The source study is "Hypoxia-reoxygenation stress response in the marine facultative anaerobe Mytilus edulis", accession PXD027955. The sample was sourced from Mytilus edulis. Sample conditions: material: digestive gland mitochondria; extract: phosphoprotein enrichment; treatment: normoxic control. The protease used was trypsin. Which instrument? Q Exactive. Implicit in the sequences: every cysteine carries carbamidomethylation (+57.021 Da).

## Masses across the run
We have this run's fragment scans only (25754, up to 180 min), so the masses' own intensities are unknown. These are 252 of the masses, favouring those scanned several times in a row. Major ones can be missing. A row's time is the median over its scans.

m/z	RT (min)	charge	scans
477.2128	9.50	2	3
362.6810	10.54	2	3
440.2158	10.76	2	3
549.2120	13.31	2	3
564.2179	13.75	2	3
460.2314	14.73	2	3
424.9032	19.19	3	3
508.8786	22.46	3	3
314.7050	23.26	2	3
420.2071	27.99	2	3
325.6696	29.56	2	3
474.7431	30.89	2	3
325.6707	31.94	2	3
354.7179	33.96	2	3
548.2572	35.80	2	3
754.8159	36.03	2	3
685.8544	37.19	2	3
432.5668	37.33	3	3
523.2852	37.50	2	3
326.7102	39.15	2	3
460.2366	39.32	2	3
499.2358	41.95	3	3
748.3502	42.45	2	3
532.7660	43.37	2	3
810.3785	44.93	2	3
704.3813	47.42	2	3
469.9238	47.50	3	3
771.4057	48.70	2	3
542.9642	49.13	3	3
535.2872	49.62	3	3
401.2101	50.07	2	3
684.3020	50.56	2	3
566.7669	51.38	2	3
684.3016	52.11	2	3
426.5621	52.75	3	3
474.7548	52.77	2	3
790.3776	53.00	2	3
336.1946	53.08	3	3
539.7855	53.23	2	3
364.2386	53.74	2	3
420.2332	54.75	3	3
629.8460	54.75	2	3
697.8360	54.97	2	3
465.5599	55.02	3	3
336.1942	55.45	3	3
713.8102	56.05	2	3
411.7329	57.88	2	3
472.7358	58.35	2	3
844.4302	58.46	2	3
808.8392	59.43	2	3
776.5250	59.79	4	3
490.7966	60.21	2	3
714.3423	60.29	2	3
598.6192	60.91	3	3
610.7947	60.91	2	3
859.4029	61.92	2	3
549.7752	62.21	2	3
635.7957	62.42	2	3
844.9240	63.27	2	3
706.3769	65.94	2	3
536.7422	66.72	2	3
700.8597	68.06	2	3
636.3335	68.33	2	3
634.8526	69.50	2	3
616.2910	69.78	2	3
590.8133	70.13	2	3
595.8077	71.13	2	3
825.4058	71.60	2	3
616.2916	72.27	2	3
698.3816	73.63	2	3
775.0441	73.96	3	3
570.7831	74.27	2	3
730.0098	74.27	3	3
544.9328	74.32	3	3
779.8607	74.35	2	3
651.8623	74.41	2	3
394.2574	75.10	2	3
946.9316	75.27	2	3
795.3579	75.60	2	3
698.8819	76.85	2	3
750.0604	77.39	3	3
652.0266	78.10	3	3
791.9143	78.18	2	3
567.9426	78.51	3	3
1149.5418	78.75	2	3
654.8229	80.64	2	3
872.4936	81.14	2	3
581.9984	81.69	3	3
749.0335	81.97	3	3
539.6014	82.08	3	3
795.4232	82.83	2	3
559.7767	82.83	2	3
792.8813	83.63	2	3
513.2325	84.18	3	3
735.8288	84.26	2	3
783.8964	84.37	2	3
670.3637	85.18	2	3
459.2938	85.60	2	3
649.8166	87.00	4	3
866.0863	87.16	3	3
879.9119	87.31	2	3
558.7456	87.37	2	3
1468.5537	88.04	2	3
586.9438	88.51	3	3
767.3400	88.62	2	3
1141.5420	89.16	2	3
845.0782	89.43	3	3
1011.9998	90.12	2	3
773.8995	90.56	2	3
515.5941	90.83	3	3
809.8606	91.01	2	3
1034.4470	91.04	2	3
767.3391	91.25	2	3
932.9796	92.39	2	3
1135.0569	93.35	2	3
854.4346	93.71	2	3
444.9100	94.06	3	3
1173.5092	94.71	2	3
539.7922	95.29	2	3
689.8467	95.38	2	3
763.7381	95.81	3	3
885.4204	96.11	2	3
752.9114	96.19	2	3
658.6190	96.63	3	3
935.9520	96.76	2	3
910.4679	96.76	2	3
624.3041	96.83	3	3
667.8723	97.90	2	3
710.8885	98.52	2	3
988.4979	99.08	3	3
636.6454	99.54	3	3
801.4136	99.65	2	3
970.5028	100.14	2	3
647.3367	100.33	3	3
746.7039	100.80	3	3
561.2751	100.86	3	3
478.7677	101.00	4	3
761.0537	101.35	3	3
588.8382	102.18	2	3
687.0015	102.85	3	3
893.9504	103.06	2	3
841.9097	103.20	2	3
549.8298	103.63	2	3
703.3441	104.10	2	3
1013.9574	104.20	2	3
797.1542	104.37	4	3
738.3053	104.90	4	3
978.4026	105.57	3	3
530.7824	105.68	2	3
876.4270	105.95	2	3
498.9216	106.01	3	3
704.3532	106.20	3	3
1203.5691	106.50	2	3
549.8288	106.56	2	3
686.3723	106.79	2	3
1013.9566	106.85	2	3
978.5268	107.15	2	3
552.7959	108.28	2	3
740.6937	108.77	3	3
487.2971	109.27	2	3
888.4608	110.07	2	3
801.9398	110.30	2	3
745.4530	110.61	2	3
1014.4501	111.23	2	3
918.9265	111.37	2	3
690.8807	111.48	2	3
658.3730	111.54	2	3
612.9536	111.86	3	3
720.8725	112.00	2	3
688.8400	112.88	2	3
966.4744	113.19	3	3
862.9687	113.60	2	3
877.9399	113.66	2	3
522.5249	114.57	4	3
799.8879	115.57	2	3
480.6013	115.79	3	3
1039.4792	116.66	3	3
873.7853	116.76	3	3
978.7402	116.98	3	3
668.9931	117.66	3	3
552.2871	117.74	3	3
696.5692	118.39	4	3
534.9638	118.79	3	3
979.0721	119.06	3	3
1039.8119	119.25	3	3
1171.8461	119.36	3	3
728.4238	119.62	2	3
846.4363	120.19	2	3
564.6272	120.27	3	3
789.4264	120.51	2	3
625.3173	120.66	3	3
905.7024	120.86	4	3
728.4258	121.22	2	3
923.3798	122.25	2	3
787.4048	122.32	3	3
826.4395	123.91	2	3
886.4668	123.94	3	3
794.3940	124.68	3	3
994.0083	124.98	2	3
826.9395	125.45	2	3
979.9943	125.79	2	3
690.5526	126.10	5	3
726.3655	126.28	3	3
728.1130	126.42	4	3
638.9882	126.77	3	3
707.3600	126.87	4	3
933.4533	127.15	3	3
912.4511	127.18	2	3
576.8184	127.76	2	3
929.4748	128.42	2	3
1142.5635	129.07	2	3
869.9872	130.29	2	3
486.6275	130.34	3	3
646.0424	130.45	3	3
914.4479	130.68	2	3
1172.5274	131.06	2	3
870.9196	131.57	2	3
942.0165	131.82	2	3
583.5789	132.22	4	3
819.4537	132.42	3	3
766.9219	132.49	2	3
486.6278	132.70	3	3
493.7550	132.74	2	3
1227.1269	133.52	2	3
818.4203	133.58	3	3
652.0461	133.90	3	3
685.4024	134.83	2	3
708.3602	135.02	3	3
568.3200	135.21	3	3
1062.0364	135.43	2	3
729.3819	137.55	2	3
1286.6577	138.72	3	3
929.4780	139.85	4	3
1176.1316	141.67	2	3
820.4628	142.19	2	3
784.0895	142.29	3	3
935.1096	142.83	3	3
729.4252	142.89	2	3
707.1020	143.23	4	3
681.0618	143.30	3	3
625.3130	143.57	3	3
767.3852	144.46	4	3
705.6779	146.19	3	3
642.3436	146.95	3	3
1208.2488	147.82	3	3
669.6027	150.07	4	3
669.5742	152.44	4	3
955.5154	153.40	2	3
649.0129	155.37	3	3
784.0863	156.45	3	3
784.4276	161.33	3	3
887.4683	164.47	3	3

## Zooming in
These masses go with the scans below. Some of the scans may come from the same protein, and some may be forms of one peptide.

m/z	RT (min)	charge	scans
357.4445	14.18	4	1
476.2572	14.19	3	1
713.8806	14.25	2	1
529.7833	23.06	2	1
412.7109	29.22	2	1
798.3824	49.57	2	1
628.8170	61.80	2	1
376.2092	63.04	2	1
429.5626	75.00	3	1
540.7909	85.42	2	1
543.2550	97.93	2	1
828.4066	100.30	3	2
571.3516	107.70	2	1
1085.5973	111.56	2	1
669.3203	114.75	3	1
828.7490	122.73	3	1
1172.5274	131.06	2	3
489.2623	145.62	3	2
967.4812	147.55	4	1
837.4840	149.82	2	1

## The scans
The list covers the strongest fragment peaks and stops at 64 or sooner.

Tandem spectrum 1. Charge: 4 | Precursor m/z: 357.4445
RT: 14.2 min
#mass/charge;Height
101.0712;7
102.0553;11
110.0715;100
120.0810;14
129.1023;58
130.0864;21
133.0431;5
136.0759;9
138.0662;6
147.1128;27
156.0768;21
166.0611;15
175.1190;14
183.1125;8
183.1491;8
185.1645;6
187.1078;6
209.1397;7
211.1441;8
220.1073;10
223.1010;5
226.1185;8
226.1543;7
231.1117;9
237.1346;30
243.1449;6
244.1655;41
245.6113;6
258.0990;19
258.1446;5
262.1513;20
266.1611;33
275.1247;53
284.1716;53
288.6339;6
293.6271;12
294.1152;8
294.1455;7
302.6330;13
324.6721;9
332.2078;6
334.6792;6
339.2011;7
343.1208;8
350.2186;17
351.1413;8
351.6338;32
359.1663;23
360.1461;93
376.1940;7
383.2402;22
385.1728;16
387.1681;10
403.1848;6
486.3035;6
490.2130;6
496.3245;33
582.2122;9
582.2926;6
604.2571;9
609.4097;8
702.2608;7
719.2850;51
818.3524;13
Peak labels:
147.1128  y1 +K
284.1716  y2 +H
383.2402  y3 +V
496.3245  y4 +L
609.4097  y5 +I
275.1247  b2 +HH
138.0662  b2++
403.1848  b3 +Q
490.2130  b4 +S
245.6113  b4++
604.2571  b5 +N
302.6330  b5++
719.2850  b6 +D
360.1461  b6++
818.3524  b7 +V
129.1023  y1-H2O
130.0864  y1-NH3
266.1611  y2-H2O
385.1728  b3-H2O
293.6271  b5-H2O++
702.2608  b6-NH3
351.1413  b6-H2O++
351.6338  b6-NH3++
209.1397  internal-VH-CO
237.1346  internal-VH
350.2186  internal-LVH
101.0712  imm. Q
110.0715  imm. H
Best candidate: HHQSNDVILVHK
Reliability: near certain
Other possibilities: none close
From: BLNK (MEDL_15375, A0A8S3R6I0)

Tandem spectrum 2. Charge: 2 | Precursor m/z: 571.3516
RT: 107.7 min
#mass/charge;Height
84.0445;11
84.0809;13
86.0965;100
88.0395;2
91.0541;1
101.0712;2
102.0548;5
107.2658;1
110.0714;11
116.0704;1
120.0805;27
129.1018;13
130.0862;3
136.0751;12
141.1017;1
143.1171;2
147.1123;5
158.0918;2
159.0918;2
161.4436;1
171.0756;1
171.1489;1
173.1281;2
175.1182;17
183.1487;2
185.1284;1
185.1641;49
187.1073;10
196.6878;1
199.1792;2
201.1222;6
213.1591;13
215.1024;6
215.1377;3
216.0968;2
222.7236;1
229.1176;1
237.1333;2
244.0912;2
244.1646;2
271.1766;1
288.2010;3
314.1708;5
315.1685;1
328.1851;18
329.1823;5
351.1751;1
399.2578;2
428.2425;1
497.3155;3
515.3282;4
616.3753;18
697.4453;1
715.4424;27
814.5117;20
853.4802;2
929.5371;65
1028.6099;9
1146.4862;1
Peak labels:
175.1182  y1 +R
288.2010  y2 +L
515.3282  y4 +NL
616.3753  y5 +T
715.4424  y6 +V
814.5117  y7 +V
929.5371  y8 +D
1028.6099  y9 +V
213.1591  b2 +IV
328.1851  b3 +D
158.0918  y1-NH3
271.1766  y2-NH3
497.3155  y4-H2O
185.1641  a2
173.1281  internal-VT-CO
187.1073  internal-VD-CO
201.1222  internal-VT
215.1024  internal-VD
216.0968  internal-TN
314.1708  internal-VDV
329.1823  internal-TNL
86.0965  imm. L/I
88.0395  imm. D
Best candidate: IVDVVTNLLR
Reliability: near certain
Other possibilities: none close
From: dynamin GTPase (MEDL_19469, A0A8S3RA14)

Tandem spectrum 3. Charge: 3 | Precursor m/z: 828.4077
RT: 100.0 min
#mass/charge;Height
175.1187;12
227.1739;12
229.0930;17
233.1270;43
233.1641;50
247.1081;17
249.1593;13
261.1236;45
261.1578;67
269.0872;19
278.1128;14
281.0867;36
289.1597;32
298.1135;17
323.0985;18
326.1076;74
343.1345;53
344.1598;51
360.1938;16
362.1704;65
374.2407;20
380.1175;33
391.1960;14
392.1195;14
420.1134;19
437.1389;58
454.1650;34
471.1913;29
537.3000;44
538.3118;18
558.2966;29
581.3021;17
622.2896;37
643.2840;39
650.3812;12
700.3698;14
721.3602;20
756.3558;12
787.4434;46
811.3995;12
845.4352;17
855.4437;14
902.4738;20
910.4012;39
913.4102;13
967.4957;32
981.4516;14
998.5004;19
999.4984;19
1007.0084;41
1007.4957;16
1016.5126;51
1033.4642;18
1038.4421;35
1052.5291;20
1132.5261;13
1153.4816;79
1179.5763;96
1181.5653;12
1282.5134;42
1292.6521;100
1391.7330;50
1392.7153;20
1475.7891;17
Peak labels:
374.2407  y3 +NLK
537.3000  y4 +Y
650.3812  y5 +I
787.4434  y6 +H
902.4738  y7 +D
1016.5126  y8 +N
1179.5763  y9 +Y
1292.6521  y10 +L
1391.7330  y11 +V
1007.0084  y16++
229.0930  b3 +GGN
343.1345  b4 +N
471.1913  b5 +Q
998.5004  y8-H2O
999.4984  y8-NH3
326.1076  b4-NH3
454.1650  b5-NH3
344.1598  internal-PYT-H2O
360.1938  internal-LM[+15.9949]V
362.1704  internal-PYT
391.1960  internal-LYN
622.2896  internal-PYTLM[+15.9949]
721.3602  internal-PYTLM[+15.9949]V
Best candidate: GGNNQPYTLM[+15.9949]VLYNDHIYNLK
Reliability: near certain
Other possibilities: none close
From: BLNK (MEDL_15375, A0A8S3R6I0)

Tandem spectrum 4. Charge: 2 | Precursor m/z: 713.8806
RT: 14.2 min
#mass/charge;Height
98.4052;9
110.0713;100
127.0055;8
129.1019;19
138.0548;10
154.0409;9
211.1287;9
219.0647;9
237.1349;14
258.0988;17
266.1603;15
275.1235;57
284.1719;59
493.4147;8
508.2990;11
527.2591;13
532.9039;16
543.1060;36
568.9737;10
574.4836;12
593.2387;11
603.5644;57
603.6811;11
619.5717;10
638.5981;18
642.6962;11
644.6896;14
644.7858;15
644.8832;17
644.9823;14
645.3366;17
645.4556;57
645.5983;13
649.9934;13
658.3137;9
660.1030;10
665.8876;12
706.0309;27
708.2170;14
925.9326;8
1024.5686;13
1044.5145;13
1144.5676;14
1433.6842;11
Peak labels:
284.1719  y2 +HK
1024.5686  y9
275.1235  b2 +HH
1044.5145  b9
129.1019  y1-H2O
266.1603  y2-H2O
110.0713  imm. H
Best candidate: HHQSNDVILVHK
Reliability: very likely
Other possibilities: none close
From: BLNK (MEDL_15375, A0A8S3R6I0)

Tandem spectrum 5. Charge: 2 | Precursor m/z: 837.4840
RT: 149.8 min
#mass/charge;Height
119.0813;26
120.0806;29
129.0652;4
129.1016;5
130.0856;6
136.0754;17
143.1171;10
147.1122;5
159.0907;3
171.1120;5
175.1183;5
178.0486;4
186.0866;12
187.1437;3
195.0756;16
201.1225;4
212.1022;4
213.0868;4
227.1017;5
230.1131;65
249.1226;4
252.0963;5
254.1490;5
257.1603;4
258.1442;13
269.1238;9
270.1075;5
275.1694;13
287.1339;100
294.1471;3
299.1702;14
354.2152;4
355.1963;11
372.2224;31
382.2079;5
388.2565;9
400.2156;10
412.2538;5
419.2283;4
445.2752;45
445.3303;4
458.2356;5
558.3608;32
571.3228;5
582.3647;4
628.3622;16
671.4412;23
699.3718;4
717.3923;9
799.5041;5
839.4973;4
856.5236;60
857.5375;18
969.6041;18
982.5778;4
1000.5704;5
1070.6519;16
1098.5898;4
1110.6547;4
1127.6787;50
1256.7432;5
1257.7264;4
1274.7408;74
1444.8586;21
Peak labels:
147.1122  y1 +K
275.1694  y2 +Q
388.2565  y3 +L
445.2752  y4 +G
558.3608  y5 +L
671.4412  y6 +L
799.5041  y7 +Q
856.5236  y8 +G
969.6041  y9 +I
1070.6519  y10 +T
1127.6787  y11 +G
1274.7408  y12 +F
1444.8586  y14 +GI
230.1131  b2 +TQ
287.1339  b3 +G
400.2156  b4 +I
129.1016  y1-H2O
130.0856  y1-NH3
257.1603  y2-H2O
258.1442  y2-NH3
839.4973  y8-NH3
1110.6547  y11-NH3
1256.7432  y12-H2O
1257.7264  y12-NH3
212.1022  b2-H2O
213.0868  b2-NH3
269.1238  b3-H2O
270.1075  b3-NH3
382.2079  b4-H2O
1098.5898  b11-H2O
372.2224  a4
143.1171  internal-GI-CO
171.1120  internal-GI
186.0866  internal-QG
299.1702  internal-QGI
412.2538  internal-IGQL
419.2283  internal-IFGT
120.0806  imm. F
Best candidate: TQGIFGTIGQLLGLQK
Reliability: near certain
Other possibilities: none close
From: Cytochrome b-c1 complex subunit 7 (C3S6, B6CMN2)

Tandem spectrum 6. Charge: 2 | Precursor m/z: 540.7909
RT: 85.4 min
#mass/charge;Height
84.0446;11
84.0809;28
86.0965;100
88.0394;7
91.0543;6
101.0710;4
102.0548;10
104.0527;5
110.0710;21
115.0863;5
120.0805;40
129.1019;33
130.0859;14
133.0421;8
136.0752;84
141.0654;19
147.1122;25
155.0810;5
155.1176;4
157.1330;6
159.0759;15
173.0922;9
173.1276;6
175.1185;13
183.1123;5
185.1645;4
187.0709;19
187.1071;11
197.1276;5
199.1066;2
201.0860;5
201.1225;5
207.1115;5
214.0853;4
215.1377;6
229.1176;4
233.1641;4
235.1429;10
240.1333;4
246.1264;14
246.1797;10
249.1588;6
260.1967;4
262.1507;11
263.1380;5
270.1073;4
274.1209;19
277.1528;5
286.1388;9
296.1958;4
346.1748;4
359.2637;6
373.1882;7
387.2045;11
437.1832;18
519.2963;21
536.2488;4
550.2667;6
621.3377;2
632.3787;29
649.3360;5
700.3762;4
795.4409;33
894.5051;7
Peak labels:
147.1122  y1 +K
246.1797  y2 +V
359.2637  y3 +L
519.2963  y4 +C
632.3787  y5 +L
795.4409  y6 +Y
894.5051  y7 +V
187.0709  b2 +AD
286.1388  b3 +V
129.1019  y1-H2O
130.0859  y1-NH3
159.0759  a2
235.1429  internal-VY-CO
246.1264  internal-LC-CO
249.1588  internal-YL-CO
263.1380  internal-VY
274.1209  internal-LC
277.1528  internal-YL
373.1882  internal-CLV
387.2045  internal-LCL
437.1832  internal-YLC
536.2488  internal-VYLC
550.2667  internal-YLCL
84.0809  imm. K-NH3
86.0965  imm. L/I
88.0394  imm. D
133.0421  imm. C(cam)
136.0752  imm. Y
Best candidate: ADVYLCLVK
Reliability: near certain
Other possibilities: none close
From: EIF3M (MEDL_783, A0A8S3PUC6)

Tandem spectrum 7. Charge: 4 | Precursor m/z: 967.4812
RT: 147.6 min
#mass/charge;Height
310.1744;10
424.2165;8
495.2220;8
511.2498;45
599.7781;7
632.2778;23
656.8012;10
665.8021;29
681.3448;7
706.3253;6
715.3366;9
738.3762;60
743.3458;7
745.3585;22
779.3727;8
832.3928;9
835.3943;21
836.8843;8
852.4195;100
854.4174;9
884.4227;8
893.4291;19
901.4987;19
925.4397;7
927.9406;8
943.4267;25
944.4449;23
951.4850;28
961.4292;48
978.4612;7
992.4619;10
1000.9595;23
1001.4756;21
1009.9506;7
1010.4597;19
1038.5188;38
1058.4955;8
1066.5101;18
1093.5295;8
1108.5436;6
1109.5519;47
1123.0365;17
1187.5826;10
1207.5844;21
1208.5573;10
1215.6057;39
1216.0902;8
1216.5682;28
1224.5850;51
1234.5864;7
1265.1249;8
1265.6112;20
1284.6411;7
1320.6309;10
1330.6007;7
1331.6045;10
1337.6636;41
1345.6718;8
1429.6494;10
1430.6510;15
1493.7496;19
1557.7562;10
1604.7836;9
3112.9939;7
Peak labels:
310.1744  y2 +YK
424.2165  y3 +N
511.2498  y4 +S
681.3448  y6 +GI
738.3762  y7 +G
852.4195  y8 +N
951.4850  y9 +V
1038.5188  y10 +S
1109.5519  y11 +A
1224.5850  y12 +D
1337.6636  y13 +I
1493.7496  y15 +GV
495.2220  b4
632.2778  b5 +H
745.3585  b6 +I
832.3928  b7 +S
961.4292  b8 +E
1058.4955  b9 +P
1216.5682  b11 +SA
1330.6007  b12 +N
665.8021  b12++
1429.6494  b13 +V
715.3366  b13++
1557.7562  b14 +Q
779.3727  b14++
836.8843  b15++ +N[+0.9840]
893.4291  b16++ +L
1010.4597  b18++ +SM[+15.9949]
1187.5826  b21++ +LLQ
1216.0902  b22++ +G
1265.6112  b23++ +V
835.3943  y8-NH3
1320.6309  y13-NH3
1604.7836  y16-NH3
943.4267  b8-H2O
599.7781  b11-H2O++
656.8012  b12-H2O++
706.3253  b13-H2O++
884.4227  b16-H2O++
927.9406  b17-H2O++
1207.5844  b22-NH3++
1331.6045  b12 iso1
1430.6510  b13 iso1
Best candidate: EVEHHISEPSANVQN[+0.9840]LSM[+15.9949]LLQGVIDASVNGGISNYK
Reliability: toss-up
Other possibilities: EVEHHISEPSANVQNLSM[+15.9949]LLQGVIDASVNGGISNYK selected as M+1 [long shot]
Either deamidation, or the instrument picked a heavier isotope.
From: DOCK1 (MEDL_5151, A0A8S3Q3G7), if the peptide is right

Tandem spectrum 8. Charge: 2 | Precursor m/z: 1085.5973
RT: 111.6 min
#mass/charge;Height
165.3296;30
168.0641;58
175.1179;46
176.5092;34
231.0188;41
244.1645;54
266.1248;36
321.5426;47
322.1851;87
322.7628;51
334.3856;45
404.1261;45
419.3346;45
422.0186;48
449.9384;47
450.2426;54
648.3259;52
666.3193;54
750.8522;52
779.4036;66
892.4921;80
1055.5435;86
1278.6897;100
Peak labels:
1278.6897  y11
322.1851  b3 +LAH
450.2426  b4 +Q
666.3193  b6 +TD
779.4036  b7 +L
892.4921  b8 +L
1055.5435  b9 +Y
266.1248  internal-HQ
Best candidate: LAHQTDLLYLVNTNLTNVK
Reliability: very likely
Other possibilities: none close
From: EIF3M (MEDL_783, A0A8S3PUC6)

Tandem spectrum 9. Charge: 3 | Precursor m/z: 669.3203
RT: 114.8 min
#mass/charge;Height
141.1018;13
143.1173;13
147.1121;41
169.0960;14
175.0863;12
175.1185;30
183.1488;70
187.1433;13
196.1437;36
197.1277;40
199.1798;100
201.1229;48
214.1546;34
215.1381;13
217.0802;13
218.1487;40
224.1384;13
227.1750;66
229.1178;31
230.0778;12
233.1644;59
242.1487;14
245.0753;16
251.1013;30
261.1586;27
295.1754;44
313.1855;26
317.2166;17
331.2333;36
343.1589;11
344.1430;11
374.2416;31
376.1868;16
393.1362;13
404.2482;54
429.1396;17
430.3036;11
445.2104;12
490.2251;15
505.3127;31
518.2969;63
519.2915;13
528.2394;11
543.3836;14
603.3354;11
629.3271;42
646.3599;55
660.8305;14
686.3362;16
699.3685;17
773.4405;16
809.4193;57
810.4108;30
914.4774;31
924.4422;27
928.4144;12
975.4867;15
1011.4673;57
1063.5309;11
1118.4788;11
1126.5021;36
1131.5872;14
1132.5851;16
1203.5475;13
Peak labels: -
Best candidate: unidentified

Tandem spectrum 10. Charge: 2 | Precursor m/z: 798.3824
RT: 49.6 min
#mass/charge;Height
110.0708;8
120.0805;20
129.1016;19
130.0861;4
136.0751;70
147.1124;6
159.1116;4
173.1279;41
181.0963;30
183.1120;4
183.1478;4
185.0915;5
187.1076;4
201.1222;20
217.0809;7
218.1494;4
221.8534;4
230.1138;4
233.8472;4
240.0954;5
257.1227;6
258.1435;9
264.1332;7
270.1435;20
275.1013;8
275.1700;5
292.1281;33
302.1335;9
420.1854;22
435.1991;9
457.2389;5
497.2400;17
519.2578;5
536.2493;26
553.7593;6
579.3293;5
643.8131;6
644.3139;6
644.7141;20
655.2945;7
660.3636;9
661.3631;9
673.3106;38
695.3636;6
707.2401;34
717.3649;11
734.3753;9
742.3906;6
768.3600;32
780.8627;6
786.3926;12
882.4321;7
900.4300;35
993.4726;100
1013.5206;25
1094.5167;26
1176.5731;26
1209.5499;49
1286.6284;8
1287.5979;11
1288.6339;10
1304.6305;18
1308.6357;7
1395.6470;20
Peak labels:
147.1124  y1 +K
275.1700  y2 +Q
435.1991  y3 +C
536.2493  y4 +T
673.3106  y5 +H
786.3926  y6 +L
900.4300  y7 +N
1013.5206  y8 +L
1176.5731  y9 +Y
1304.6305  y10 +Q
292.1281  b2 +YQ
420.1854  b3 +Q
129.1016  y1-H2O
130.0861  y1-NH3
258.1435  y2-NH3
655.2945  y5-H2O
882.4321  y7-H2O
1286.6284  y10-H2O
1287.5979  y10-NH3
643.8131  y10-H2O++
644.3139  y10-NH3++
275.1013  b2-NH3
264.1332  a2
257.1227  internal-QQ
519.2578  internal-QYLN
110.0708  imm. H
136.0751  imm. Y
Best candidate: YQQYLNLHTCQK
Reliability: near certain
Other possibilities: none close
From: Tetraspanin (MEDL_15272, A0A8S3R0P9)

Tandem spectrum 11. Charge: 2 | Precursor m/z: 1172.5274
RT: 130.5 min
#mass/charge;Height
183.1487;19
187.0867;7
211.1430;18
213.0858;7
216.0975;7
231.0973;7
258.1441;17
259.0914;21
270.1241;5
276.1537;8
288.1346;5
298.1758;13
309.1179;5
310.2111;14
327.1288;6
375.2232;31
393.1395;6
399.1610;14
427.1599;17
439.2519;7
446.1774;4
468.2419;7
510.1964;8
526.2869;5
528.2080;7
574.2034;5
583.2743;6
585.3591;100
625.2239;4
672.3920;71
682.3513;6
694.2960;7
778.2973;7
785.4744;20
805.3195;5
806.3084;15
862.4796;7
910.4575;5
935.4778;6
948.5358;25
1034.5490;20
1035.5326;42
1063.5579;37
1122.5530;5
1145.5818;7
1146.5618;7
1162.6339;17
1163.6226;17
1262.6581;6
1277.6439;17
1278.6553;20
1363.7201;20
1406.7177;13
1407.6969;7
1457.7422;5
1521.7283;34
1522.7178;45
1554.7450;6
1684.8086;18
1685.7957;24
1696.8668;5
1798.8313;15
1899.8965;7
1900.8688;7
Peak labels:
276.1537  y2 +EK
375.2232  y3 +V
585.3591  y5 +PI
672.3920  y6 +S
785.4744  y7 +L
948.5358  y8 +Y
1063.5579  y9 +D
1162.6339  y10 +V
1521.7283  y13 +DED
1684.8086  y14 +Y
1798.8313  y15 +N
1899.8965  y16 +T
259.0914  b2 +EE
258.1441  y2-H2O
427.1599  b3-H2O
528.2080  b4-H2O
805.3195  b6-H2O
231.0973  a2
183.1487  internal-PI-CO
211.1430  internal-PI
216.0975  internal-TN
270.1241  internal-WT-H2O
288.1346  internal-WT
298.1758  internal-LSP
310.2111  internal-PIV
393.1395  internal-NYD
439.2519  internal-PIVE
Best candidate: EEWTNYDEDVDYLSPIVEK
Reliability: near certain
Other possibilities: none close
From: Cytochrome b-c1 complex subunit 7 (C3S6, B6CMN2)

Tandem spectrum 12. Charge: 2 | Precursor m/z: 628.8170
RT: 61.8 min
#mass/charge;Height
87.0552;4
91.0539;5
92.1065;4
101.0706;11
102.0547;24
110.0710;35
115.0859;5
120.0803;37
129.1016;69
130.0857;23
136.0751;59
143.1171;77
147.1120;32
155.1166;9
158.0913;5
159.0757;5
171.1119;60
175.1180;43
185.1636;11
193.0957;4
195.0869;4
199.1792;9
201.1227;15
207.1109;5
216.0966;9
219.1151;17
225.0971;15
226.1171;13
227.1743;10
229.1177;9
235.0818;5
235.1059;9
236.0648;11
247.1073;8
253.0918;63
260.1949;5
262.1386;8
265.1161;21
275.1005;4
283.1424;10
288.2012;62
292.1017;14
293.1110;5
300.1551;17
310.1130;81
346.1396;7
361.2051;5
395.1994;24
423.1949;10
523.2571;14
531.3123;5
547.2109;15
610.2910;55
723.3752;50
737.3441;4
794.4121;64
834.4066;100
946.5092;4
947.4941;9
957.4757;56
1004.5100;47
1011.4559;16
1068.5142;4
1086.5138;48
Peak labels:
175.1180  y1 +R
395.1994  y3 +GY
523.2571  y4 +Q
610.2910  y5 +S
723.3752  y6 +L
794.4121  y7 +A
957.4757  y8 +Y
1086.5138  y9 +E
171.1119  b2 +AV
300.1551  b3 +E
158.0913  y1-NH3
1068.5142  y9-H2O
143.1171  a2
101.0706  imm. Q
102.0547  imm. E
136.0751  imm. Y
Best candidate: AVEYALSQGYR
Reliability: near certain
Other possibilities: none close
From: NADP-dependent oxidoreductase domain-containing protein (MEDL_73, A0A8S3PLS9)

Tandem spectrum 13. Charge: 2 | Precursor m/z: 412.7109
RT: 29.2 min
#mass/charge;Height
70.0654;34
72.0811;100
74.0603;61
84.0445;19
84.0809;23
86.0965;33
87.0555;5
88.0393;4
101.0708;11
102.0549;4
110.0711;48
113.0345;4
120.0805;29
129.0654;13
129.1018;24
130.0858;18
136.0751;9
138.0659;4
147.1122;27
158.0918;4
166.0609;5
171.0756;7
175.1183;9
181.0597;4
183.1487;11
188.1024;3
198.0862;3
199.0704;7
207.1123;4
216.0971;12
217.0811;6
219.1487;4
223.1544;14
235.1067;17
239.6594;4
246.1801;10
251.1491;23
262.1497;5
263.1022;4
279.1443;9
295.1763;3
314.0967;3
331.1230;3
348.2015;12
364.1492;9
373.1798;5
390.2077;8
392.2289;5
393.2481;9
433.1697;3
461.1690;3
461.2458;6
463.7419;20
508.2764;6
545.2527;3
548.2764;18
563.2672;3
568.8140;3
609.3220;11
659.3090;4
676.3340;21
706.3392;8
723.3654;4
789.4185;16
Peak labels:
147.1122  y1 +K
246.1801  y2 +V
393.2481  y3 +F
508.2764  y4 +D
609.3220  y5 +T
723.3654  y6 +N
216.0971  b2 +TN
129.1018  y1-H2O
130.0858  y1-NH3
706.3392  y6-NH3
198.0862  b2-H2O
199.0704  b2-NH3
74.0603  a1
188.1024  a2
331.1230  internal-NTD
364.1492  internal-TDF
72.0811  imm. V
84.0809  imm. K-NH3
87.0555  imm. N
88.0393  imm. D
120.0805  imm. F
Best candidate: TNTDFVK
Reliability: near certain
Other possibilities: none close
From: EIF3M (MEDL_783, A0A8S3PUC6)
Likely co-fragmented peptide: VPIHLQSAQSR (3+, m/z 412.57): y1 175.1183, y2 262.1497, y3 390.2077, y4 461.2458, y5 548.2764, y6 676.3340, y7 789.4185

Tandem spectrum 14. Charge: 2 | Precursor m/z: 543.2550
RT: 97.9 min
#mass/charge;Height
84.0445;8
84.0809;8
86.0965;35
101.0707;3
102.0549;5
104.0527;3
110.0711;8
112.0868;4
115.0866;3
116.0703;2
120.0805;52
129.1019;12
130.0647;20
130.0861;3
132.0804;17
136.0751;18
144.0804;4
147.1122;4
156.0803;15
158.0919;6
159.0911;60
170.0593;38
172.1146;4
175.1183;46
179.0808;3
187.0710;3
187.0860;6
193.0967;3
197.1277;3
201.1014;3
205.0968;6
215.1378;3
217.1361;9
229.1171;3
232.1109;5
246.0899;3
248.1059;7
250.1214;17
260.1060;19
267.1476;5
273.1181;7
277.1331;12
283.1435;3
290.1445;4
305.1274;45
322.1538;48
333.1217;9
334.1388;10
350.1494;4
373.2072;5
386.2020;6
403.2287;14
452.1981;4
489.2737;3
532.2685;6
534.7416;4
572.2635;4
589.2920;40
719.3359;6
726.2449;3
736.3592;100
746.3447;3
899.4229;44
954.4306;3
Peak labels:
175.1183  y1 +R
290.1445  y2 +D
403.2287  y3 +I
532.2685  y4 +E
589.2920  y5 +G
736.3592  y6 +F
899.4229  y7 +Y
350.1494  b2 +WY
158.0919  y1-NH3
273.1181  y2-NH3
386.2020  y3-NH3
572.2635  y5-NH3
719.3359  y6-NH3
322.1538  a2
534.7416  parent-NH3++
187.0710  internal-GE
205.0968  internal-FG
229.1171  internal-ID
334.1388  internal-FGE
84.0445  imm. E-H2O
86.0965  imm. L/I
102.0549  imm. E
112.0868  imm. R-NH3
120.0805  imm. F
136.0751  imm. Y
159.0911  imm. W
Best candidate: WYFGEIDR
Reliability: near certain
Other possibilities: none close
From: BLNK (MEDL_15375, A0A8S3R6I0)

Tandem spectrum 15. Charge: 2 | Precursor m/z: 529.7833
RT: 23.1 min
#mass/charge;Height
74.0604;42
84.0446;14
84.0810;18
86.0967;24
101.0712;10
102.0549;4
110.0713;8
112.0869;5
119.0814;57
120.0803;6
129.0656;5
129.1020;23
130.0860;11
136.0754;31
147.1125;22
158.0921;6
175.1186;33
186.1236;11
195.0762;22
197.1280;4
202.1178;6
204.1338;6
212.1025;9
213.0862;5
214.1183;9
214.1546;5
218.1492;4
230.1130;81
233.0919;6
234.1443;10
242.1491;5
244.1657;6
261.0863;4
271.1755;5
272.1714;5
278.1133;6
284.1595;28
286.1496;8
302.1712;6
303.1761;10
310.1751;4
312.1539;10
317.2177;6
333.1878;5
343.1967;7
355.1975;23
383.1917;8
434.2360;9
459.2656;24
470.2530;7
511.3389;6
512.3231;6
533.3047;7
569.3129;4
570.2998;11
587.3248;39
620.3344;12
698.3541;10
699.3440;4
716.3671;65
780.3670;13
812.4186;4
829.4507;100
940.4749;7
Peak labels:
175.1186  y1 +R
303.1761  y2 +Q
459.2656  y4 +GV
587.3248  y5 +Q
716.3671  y6 +E
829.4507  y7 +I
230.1130  b2 +TQ
343.1967  b3 +I
158.0921  y1-NH3
286.1496  y2-NH3
570.2998  y5-NH3
698.3541  y6-H2O
699.3440  y6-NH3
812.4186  y7-NH3
940.4749  y8-NH3
470.2530  y8-H2O++
212.1025  b2-H2O
213.0862  b2-NH3
74.0604  a1
202.1178  a2
214.1546  internal-QI-CO
242.1491  internal-QI
84.0446  imm. E-H2O
86.0967  imm. L/I
101.0712  imm. Q
102.0549  imm. E
112.0869  imm. R-NH3
Best candidate: TQIEQGVQR
Reliability: near certain
Other possibilities: none close
From: Tetraspanin (MEDL_15272, A0A8S3R0P9)

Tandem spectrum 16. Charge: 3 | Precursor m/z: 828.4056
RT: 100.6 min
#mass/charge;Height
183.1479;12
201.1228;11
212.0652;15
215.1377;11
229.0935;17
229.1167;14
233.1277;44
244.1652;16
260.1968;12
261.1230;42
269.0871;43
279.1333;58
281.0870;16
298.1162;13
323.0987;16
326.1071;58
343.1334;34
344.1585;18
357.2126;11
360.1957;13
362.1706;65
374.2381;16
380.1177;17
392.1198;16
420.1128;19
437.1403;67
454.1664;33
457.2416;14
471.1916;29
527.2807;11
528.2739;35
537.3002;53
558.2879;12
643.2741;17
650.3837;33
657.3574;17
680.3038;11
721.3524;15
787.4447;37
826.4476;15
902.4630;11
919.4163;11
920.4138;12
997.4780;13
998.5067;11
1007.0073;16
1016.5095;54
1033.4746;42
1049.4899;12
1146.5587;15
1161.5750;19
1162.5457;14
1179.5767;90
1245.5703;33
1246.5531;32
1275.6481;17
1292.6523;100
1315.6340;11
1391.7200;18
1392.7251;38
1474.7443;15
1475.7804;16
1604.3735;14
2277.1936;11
The same precursor as scan 3. Shared peaks include scan 3's y5, y6, y7, y8, y9, y10, y11 and y16++.
Peak labels:
260.1968  y2 +LK
374.2381  y3 +N
537.3002  y4 +Y
650.3837  y5 +I
787.4447  y6 +H
902.4630  y7 +D
1016.5095  y8 +N
1179.5767  y9 +Y
1292.6523  y10 +L
1391.7200  y11 +V
1007.0073  y16++
229.0935  b3 +GGN
343.1334  b4 +N
471.1916  b5 +Q
357.2126  y3-NH3
998.5067  y8-H2O
1161.5750  y9-H2O
1162.5457  y9-NH3
1275.6481  y10-NH3
212.0652  b3-NH3
326.1071  b4-NH3
454.1664  b5-NH3
215.1377  internal-TL
233.1277  internal-PY-CO
261.1230  internal-PY
344.1585  internal-PYT-H2O
360.1957  internal-LM[+15.9949]V
362.1706  internal-PYT
721.3524  internal-PYTLM[+15.9949]V
Best candidate: GGNNQPYTLM[+15.9949]VLYNDHIYNLK
Reliability: near certain
Other possibilities: none close
From: BLNK (MEDL_15375, A0A8S3R6I0)

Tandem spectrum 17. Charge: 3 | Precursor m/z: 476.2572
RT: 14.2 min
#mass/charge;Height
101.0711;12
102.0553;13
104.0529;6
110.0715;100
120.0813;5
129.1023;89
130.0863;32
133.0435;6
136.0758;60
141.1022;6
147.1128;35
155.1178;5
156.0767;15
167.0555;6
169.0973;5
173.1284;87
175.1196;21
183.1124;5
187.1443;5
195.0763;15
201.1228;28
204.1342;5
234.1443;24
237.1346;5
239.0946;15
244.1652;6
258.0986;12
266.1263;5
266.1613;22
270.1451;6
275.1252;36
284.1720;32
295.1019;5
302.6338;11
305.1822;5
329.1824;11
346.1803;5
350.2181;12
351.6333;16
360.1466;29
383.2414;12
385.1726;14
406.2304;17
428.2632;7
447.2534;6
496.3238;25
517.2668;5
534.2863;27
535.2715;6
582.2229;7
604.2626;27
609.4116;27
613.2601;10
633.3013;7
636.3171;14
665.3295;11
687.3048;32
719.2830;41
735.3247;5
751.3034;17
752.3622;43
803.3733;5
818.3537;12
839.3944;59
The same neutral mass as scan 1, in a different charge state and at about the same time. Recurring here: scan 1's b6, b6++, b7, y1, y2, y3, y4 and y5.
Peak labels:
147.1128  y1 +K
284.1720  y2 +H
383.2414  y3 +V
496.3238  y4 +L
609.4116  y5 +I
275.1252  b2 +HH
604.2626  b5 +QSN
302.6338  b5++
719.2830  b6 +D
360.1466  b6++
818.3537  b7 +V
129.1023  y1-H2O
130.0863  y1-NH3
266.1613  y2-H2O
385.1726  b3-H2O
351.6333  b6-NH3++
350.2181  internal-LVH
101.0711  imm. Q
110.0715  imm. H
Best candidate: HHQSNDVILVHK
Reliability: near certain
Other possibilities: none close
From: BLNK (MEDL_15375, A0A8S3R6I0)

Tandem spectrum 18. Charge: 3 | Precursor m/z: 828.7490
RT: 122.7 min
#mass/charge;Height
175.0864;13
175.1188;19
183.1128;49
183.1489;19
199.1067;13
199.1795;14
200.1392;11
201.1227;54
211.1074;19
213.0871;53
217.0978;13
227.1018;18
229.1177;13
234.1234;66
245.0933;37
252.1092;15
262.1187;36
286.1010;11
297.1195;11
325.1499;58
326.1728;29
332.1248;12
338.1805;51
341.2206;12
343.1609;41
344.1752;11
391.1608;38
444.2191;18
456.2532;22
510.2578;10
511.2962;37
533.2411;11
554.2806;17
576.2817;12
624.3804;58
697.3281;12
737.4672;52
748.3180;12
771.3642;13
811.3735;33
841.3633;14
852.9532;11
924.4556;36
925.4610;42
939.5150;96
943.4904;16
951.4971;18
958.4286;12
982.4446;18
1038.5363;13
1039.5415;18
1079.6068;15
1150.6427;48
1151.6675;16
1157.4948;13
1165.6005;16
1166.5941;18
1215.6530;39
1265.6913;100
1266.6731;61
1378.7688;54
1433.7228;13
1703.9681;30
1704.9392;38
Peak labels:
511.2962  y5
624.3804  y6 +L
737.4672  y7 +L
1079.6068  y10 +DNL
1150.6427  y11 +A
1265.6913  y12 +D
1378.7688  y13 +I
262.1187  b2 +NF
391.1608  b3 +E
1038.5363  y20-NH3++
245.0933  b2-NH3
234.1234  a2
252.1092  internal-GGH
326.1728  internal-PDL
341.2206  internal-NLL
343.1609  internal-DNL
554.2806  internal-PDLID
Best candidate: NFETSSNPDLIDADNLLLGGHLK selected as M+1
Reliability: toss-up
Other possibilities: NFETSSN[+0.9840]PDLIDADNLLLGGHLK [long shot]
Either deamidation, or the instrument picked a heavier isotope.
From: Ubiquitin carboxyl-terminal hydrolase 24 (MEDL_40921, A0A8S3TC36)

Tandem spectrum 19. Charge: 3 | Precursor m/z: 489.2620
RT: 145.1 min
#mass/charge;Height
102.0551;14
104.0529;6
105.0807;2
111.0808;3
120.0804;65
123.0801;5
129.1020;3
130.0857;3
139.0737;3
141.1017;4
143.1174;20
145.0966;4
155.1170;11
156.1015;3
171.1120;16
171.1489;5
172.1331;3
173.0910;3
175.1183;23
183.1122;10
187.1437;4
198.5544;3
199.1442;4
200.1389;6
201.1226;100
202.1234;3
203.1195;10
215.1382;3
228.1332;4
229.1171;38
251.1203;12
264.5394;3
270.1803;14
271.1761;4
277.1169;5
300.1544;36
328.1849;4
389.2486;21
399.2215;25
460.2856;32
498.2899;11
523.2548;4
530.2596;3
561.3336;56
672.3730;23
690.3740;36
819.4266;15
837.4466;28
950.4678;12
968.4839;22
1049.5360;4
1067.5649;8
Peak labels: -
Best candidate: none found

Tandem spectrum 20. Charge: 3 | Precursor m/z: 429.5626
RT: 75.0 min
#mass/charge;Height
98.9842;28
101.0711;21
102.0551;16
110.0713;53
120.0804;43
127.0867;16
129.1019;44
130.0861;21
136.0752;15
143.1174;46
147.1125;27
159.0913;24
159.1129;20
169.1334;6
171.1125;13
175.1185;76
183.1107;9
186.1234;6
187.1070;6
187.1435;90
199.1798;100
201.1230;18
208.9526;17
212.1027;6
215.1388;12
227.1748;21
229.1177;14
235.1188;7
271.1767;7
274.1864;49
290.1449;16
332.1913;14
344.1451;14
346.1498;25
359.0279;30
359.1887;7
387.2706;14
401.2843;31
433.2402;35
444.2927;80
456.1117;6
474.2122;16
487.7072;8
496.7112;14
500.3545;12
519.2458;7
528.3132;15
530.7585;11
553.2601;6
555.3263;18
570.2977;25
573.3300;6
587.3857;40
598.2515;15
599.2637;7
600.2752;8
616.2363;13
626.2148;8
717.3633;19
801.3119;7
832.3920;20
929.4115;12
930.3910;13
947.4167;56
Peak labels:
147.1125  y1 +K
332.1913  y3 +GQ
433.2402  y4 +T
570.2977  y5 +H
717.3633  y6 +F
359.1887  y6++
832.3920  y7 +D
947.4167  y8 +D
474.2122  y8++
530.7585  y9++ +L
227.1748  b2 +IL
129.1019  y1-H2O
130.0861  y1-NH3
929.4115  y8-H2O
930.3910  y8-NH3
199.1798  a2
344.1451  internal-LDD
101.0711  imm. Q
110.0713  imm. H
120.0804  imm. F
Best candidate: ILLDDFHTGQK
Reliability: near certain
Other possibilities: none close
From: ALG1 (MEDL_28205, A0A8S3S1B6)

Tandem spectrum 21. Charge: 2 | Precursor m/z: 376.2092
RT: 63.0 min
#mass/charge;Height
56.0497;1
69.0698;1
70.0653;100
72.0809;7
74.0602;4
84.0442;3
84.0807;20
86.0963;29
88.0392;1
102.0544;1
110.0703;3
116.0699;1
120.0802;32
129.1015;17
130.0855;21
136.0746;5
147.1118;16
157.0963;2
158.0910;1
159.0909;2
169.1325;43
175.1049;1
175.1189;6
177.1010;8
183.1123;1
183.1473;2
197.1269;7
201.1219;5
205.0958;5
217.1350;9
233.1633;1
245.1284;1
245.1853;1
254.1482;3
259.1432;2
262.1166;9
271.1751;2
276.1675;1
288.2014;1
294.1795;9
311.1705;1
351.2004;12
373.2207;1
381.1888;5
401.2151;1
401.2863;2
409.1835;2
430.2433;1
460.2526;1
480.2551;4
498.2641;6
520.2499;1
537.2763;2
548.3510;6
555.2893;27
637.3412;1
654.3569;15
Peak labels:
147.1118  y1 +K
294.1795  y2 +F
351.2004  y3 +G
498.2641  y4 +F
555.2893  y5 +G
654.3569  y6 +V
197.1269  b2 +PV
254.1482  b3 +G
401.2151  b4 +F
129.1015  y1-H2O
130.0855  y1-NH3
276.1675  y2-H2O
480.2551  y4-H2O
169.1325  a2
373.2207  a4
157.0963  internal-VG
177.1010  internal-GF-CO
205.0958  internal-GF
262.1166  internal-GFG
409.1835  internal-GFGF
70.0653  imm. P
72.0809  imm. V
84.0807  imm. K-NH3
120.0802  imm. F
Best candidate: PVGFGFK
Reliability: near certain
Other possibilities: none close
From: BLNK (MEDL_15375, A0A8S3R6I0)

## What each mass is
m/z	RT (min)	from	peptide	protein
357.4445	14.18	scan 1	HHQSNDVILVHK	BLNK (A0A8S3R6I0)
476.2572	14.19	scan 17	HHQSNDVILVHK	BLNK (A0A8S3R6I0)
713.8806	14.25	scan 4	HHQSNDVILVHK	BLNK (A0A8S3R6I0)
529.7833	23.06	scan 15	TQIEQGVQR	Tetraspanin (A0A8S3R0P9)
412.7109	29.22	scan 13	TNTDFVK	EIF3M (A0A8S3PUC6)
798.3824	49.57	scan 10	YQQYLNLHTCQK	Tetraspanin (A0A8S3R0P9)
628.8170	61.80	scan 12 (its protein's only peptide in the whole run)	AVEYALSQGYR	NADP-dependent oxidoreductase domain-containing protein (A0A8S3PLS9) (rests on one peptide)
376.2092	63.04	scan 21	PVGFGFK	BLNK (A0A8S3R6I0)
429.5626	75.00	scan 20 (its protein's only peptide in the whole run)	ILLDDFHTGQK	ALG1 (A0A8S3S1B6) (rests on one peptide)
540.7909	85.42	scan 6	ADVYLCLVK	EIF3M (A0A8S3PUC6)
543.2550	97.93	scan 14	WYFGEIDR	BLNK (A0A8S3R6I0)
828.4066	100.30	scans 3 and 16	GGNNQPYTLM[+15.9949]VLYNDHIYNLK	BLNK (A0A8S3R6I0)
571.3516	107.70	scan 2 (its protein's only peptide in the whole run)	IVDVVTNLLR	dynamin GTPase (A0A8S3RA14) (rests on one peptide)
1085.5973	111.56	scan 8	LAHQTDLLYLVNTNLTNVK	EIF3M (A0A8S3PUC6)
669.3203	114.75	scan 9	not assigned	-
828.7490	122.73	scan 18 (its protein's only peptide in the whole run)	NFETSSNPDLIDADNLLLGGHLK selected as M+1 (uncertain)	Ubiquitin carboxyl-terminal hydrolase 24 (A0A8S3TC36) (rests on one peptide)
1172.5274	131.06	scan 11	EEWTNYDEDVDYLSPIVEK	C3S6
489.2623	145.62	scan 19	not assigned	-
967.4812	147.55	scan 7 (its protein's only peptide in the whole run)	EVEHHISEPSANVQN[+0.9840]LSM[+15.9949]LLQGVIDASVNGGISNYK (uncertain)	DOCK1 (A0A8S3Q3G7), if the peptide is right (rests on one peptide)
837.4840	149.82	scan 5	TQGIFGTIGQLLGLQK	C3S6

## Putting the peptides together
- Scans 1, 3, 4, 14, 16, 17 and 21: 4 peptides of BLNK (MEDL_15375, A0A8S3R6I0). These scans cover residues 25-31, 138-145, 169-189 and 219-230 of its 245 residues.
- Scans 5 and 11: 2 peptides of Cytochrome b-c1 complex subunit 7 (C3S6, B6CMN2). These scans cover residues 73-91 and 111-126 of its 130 residues.
- Scans 6, 8 and 13: 3 peptides of EIF3M (MEDL_783, A0A8S3PUC6). These scans cover residues 66-93 and 203-209 of its 327 residues.
- Scans 10 and 15: 2 peptides of Tetraspanin (MEDL_15272, A0A8S3R0P9). These scans cover residues 167-175 and 192-203 of its 278 residues.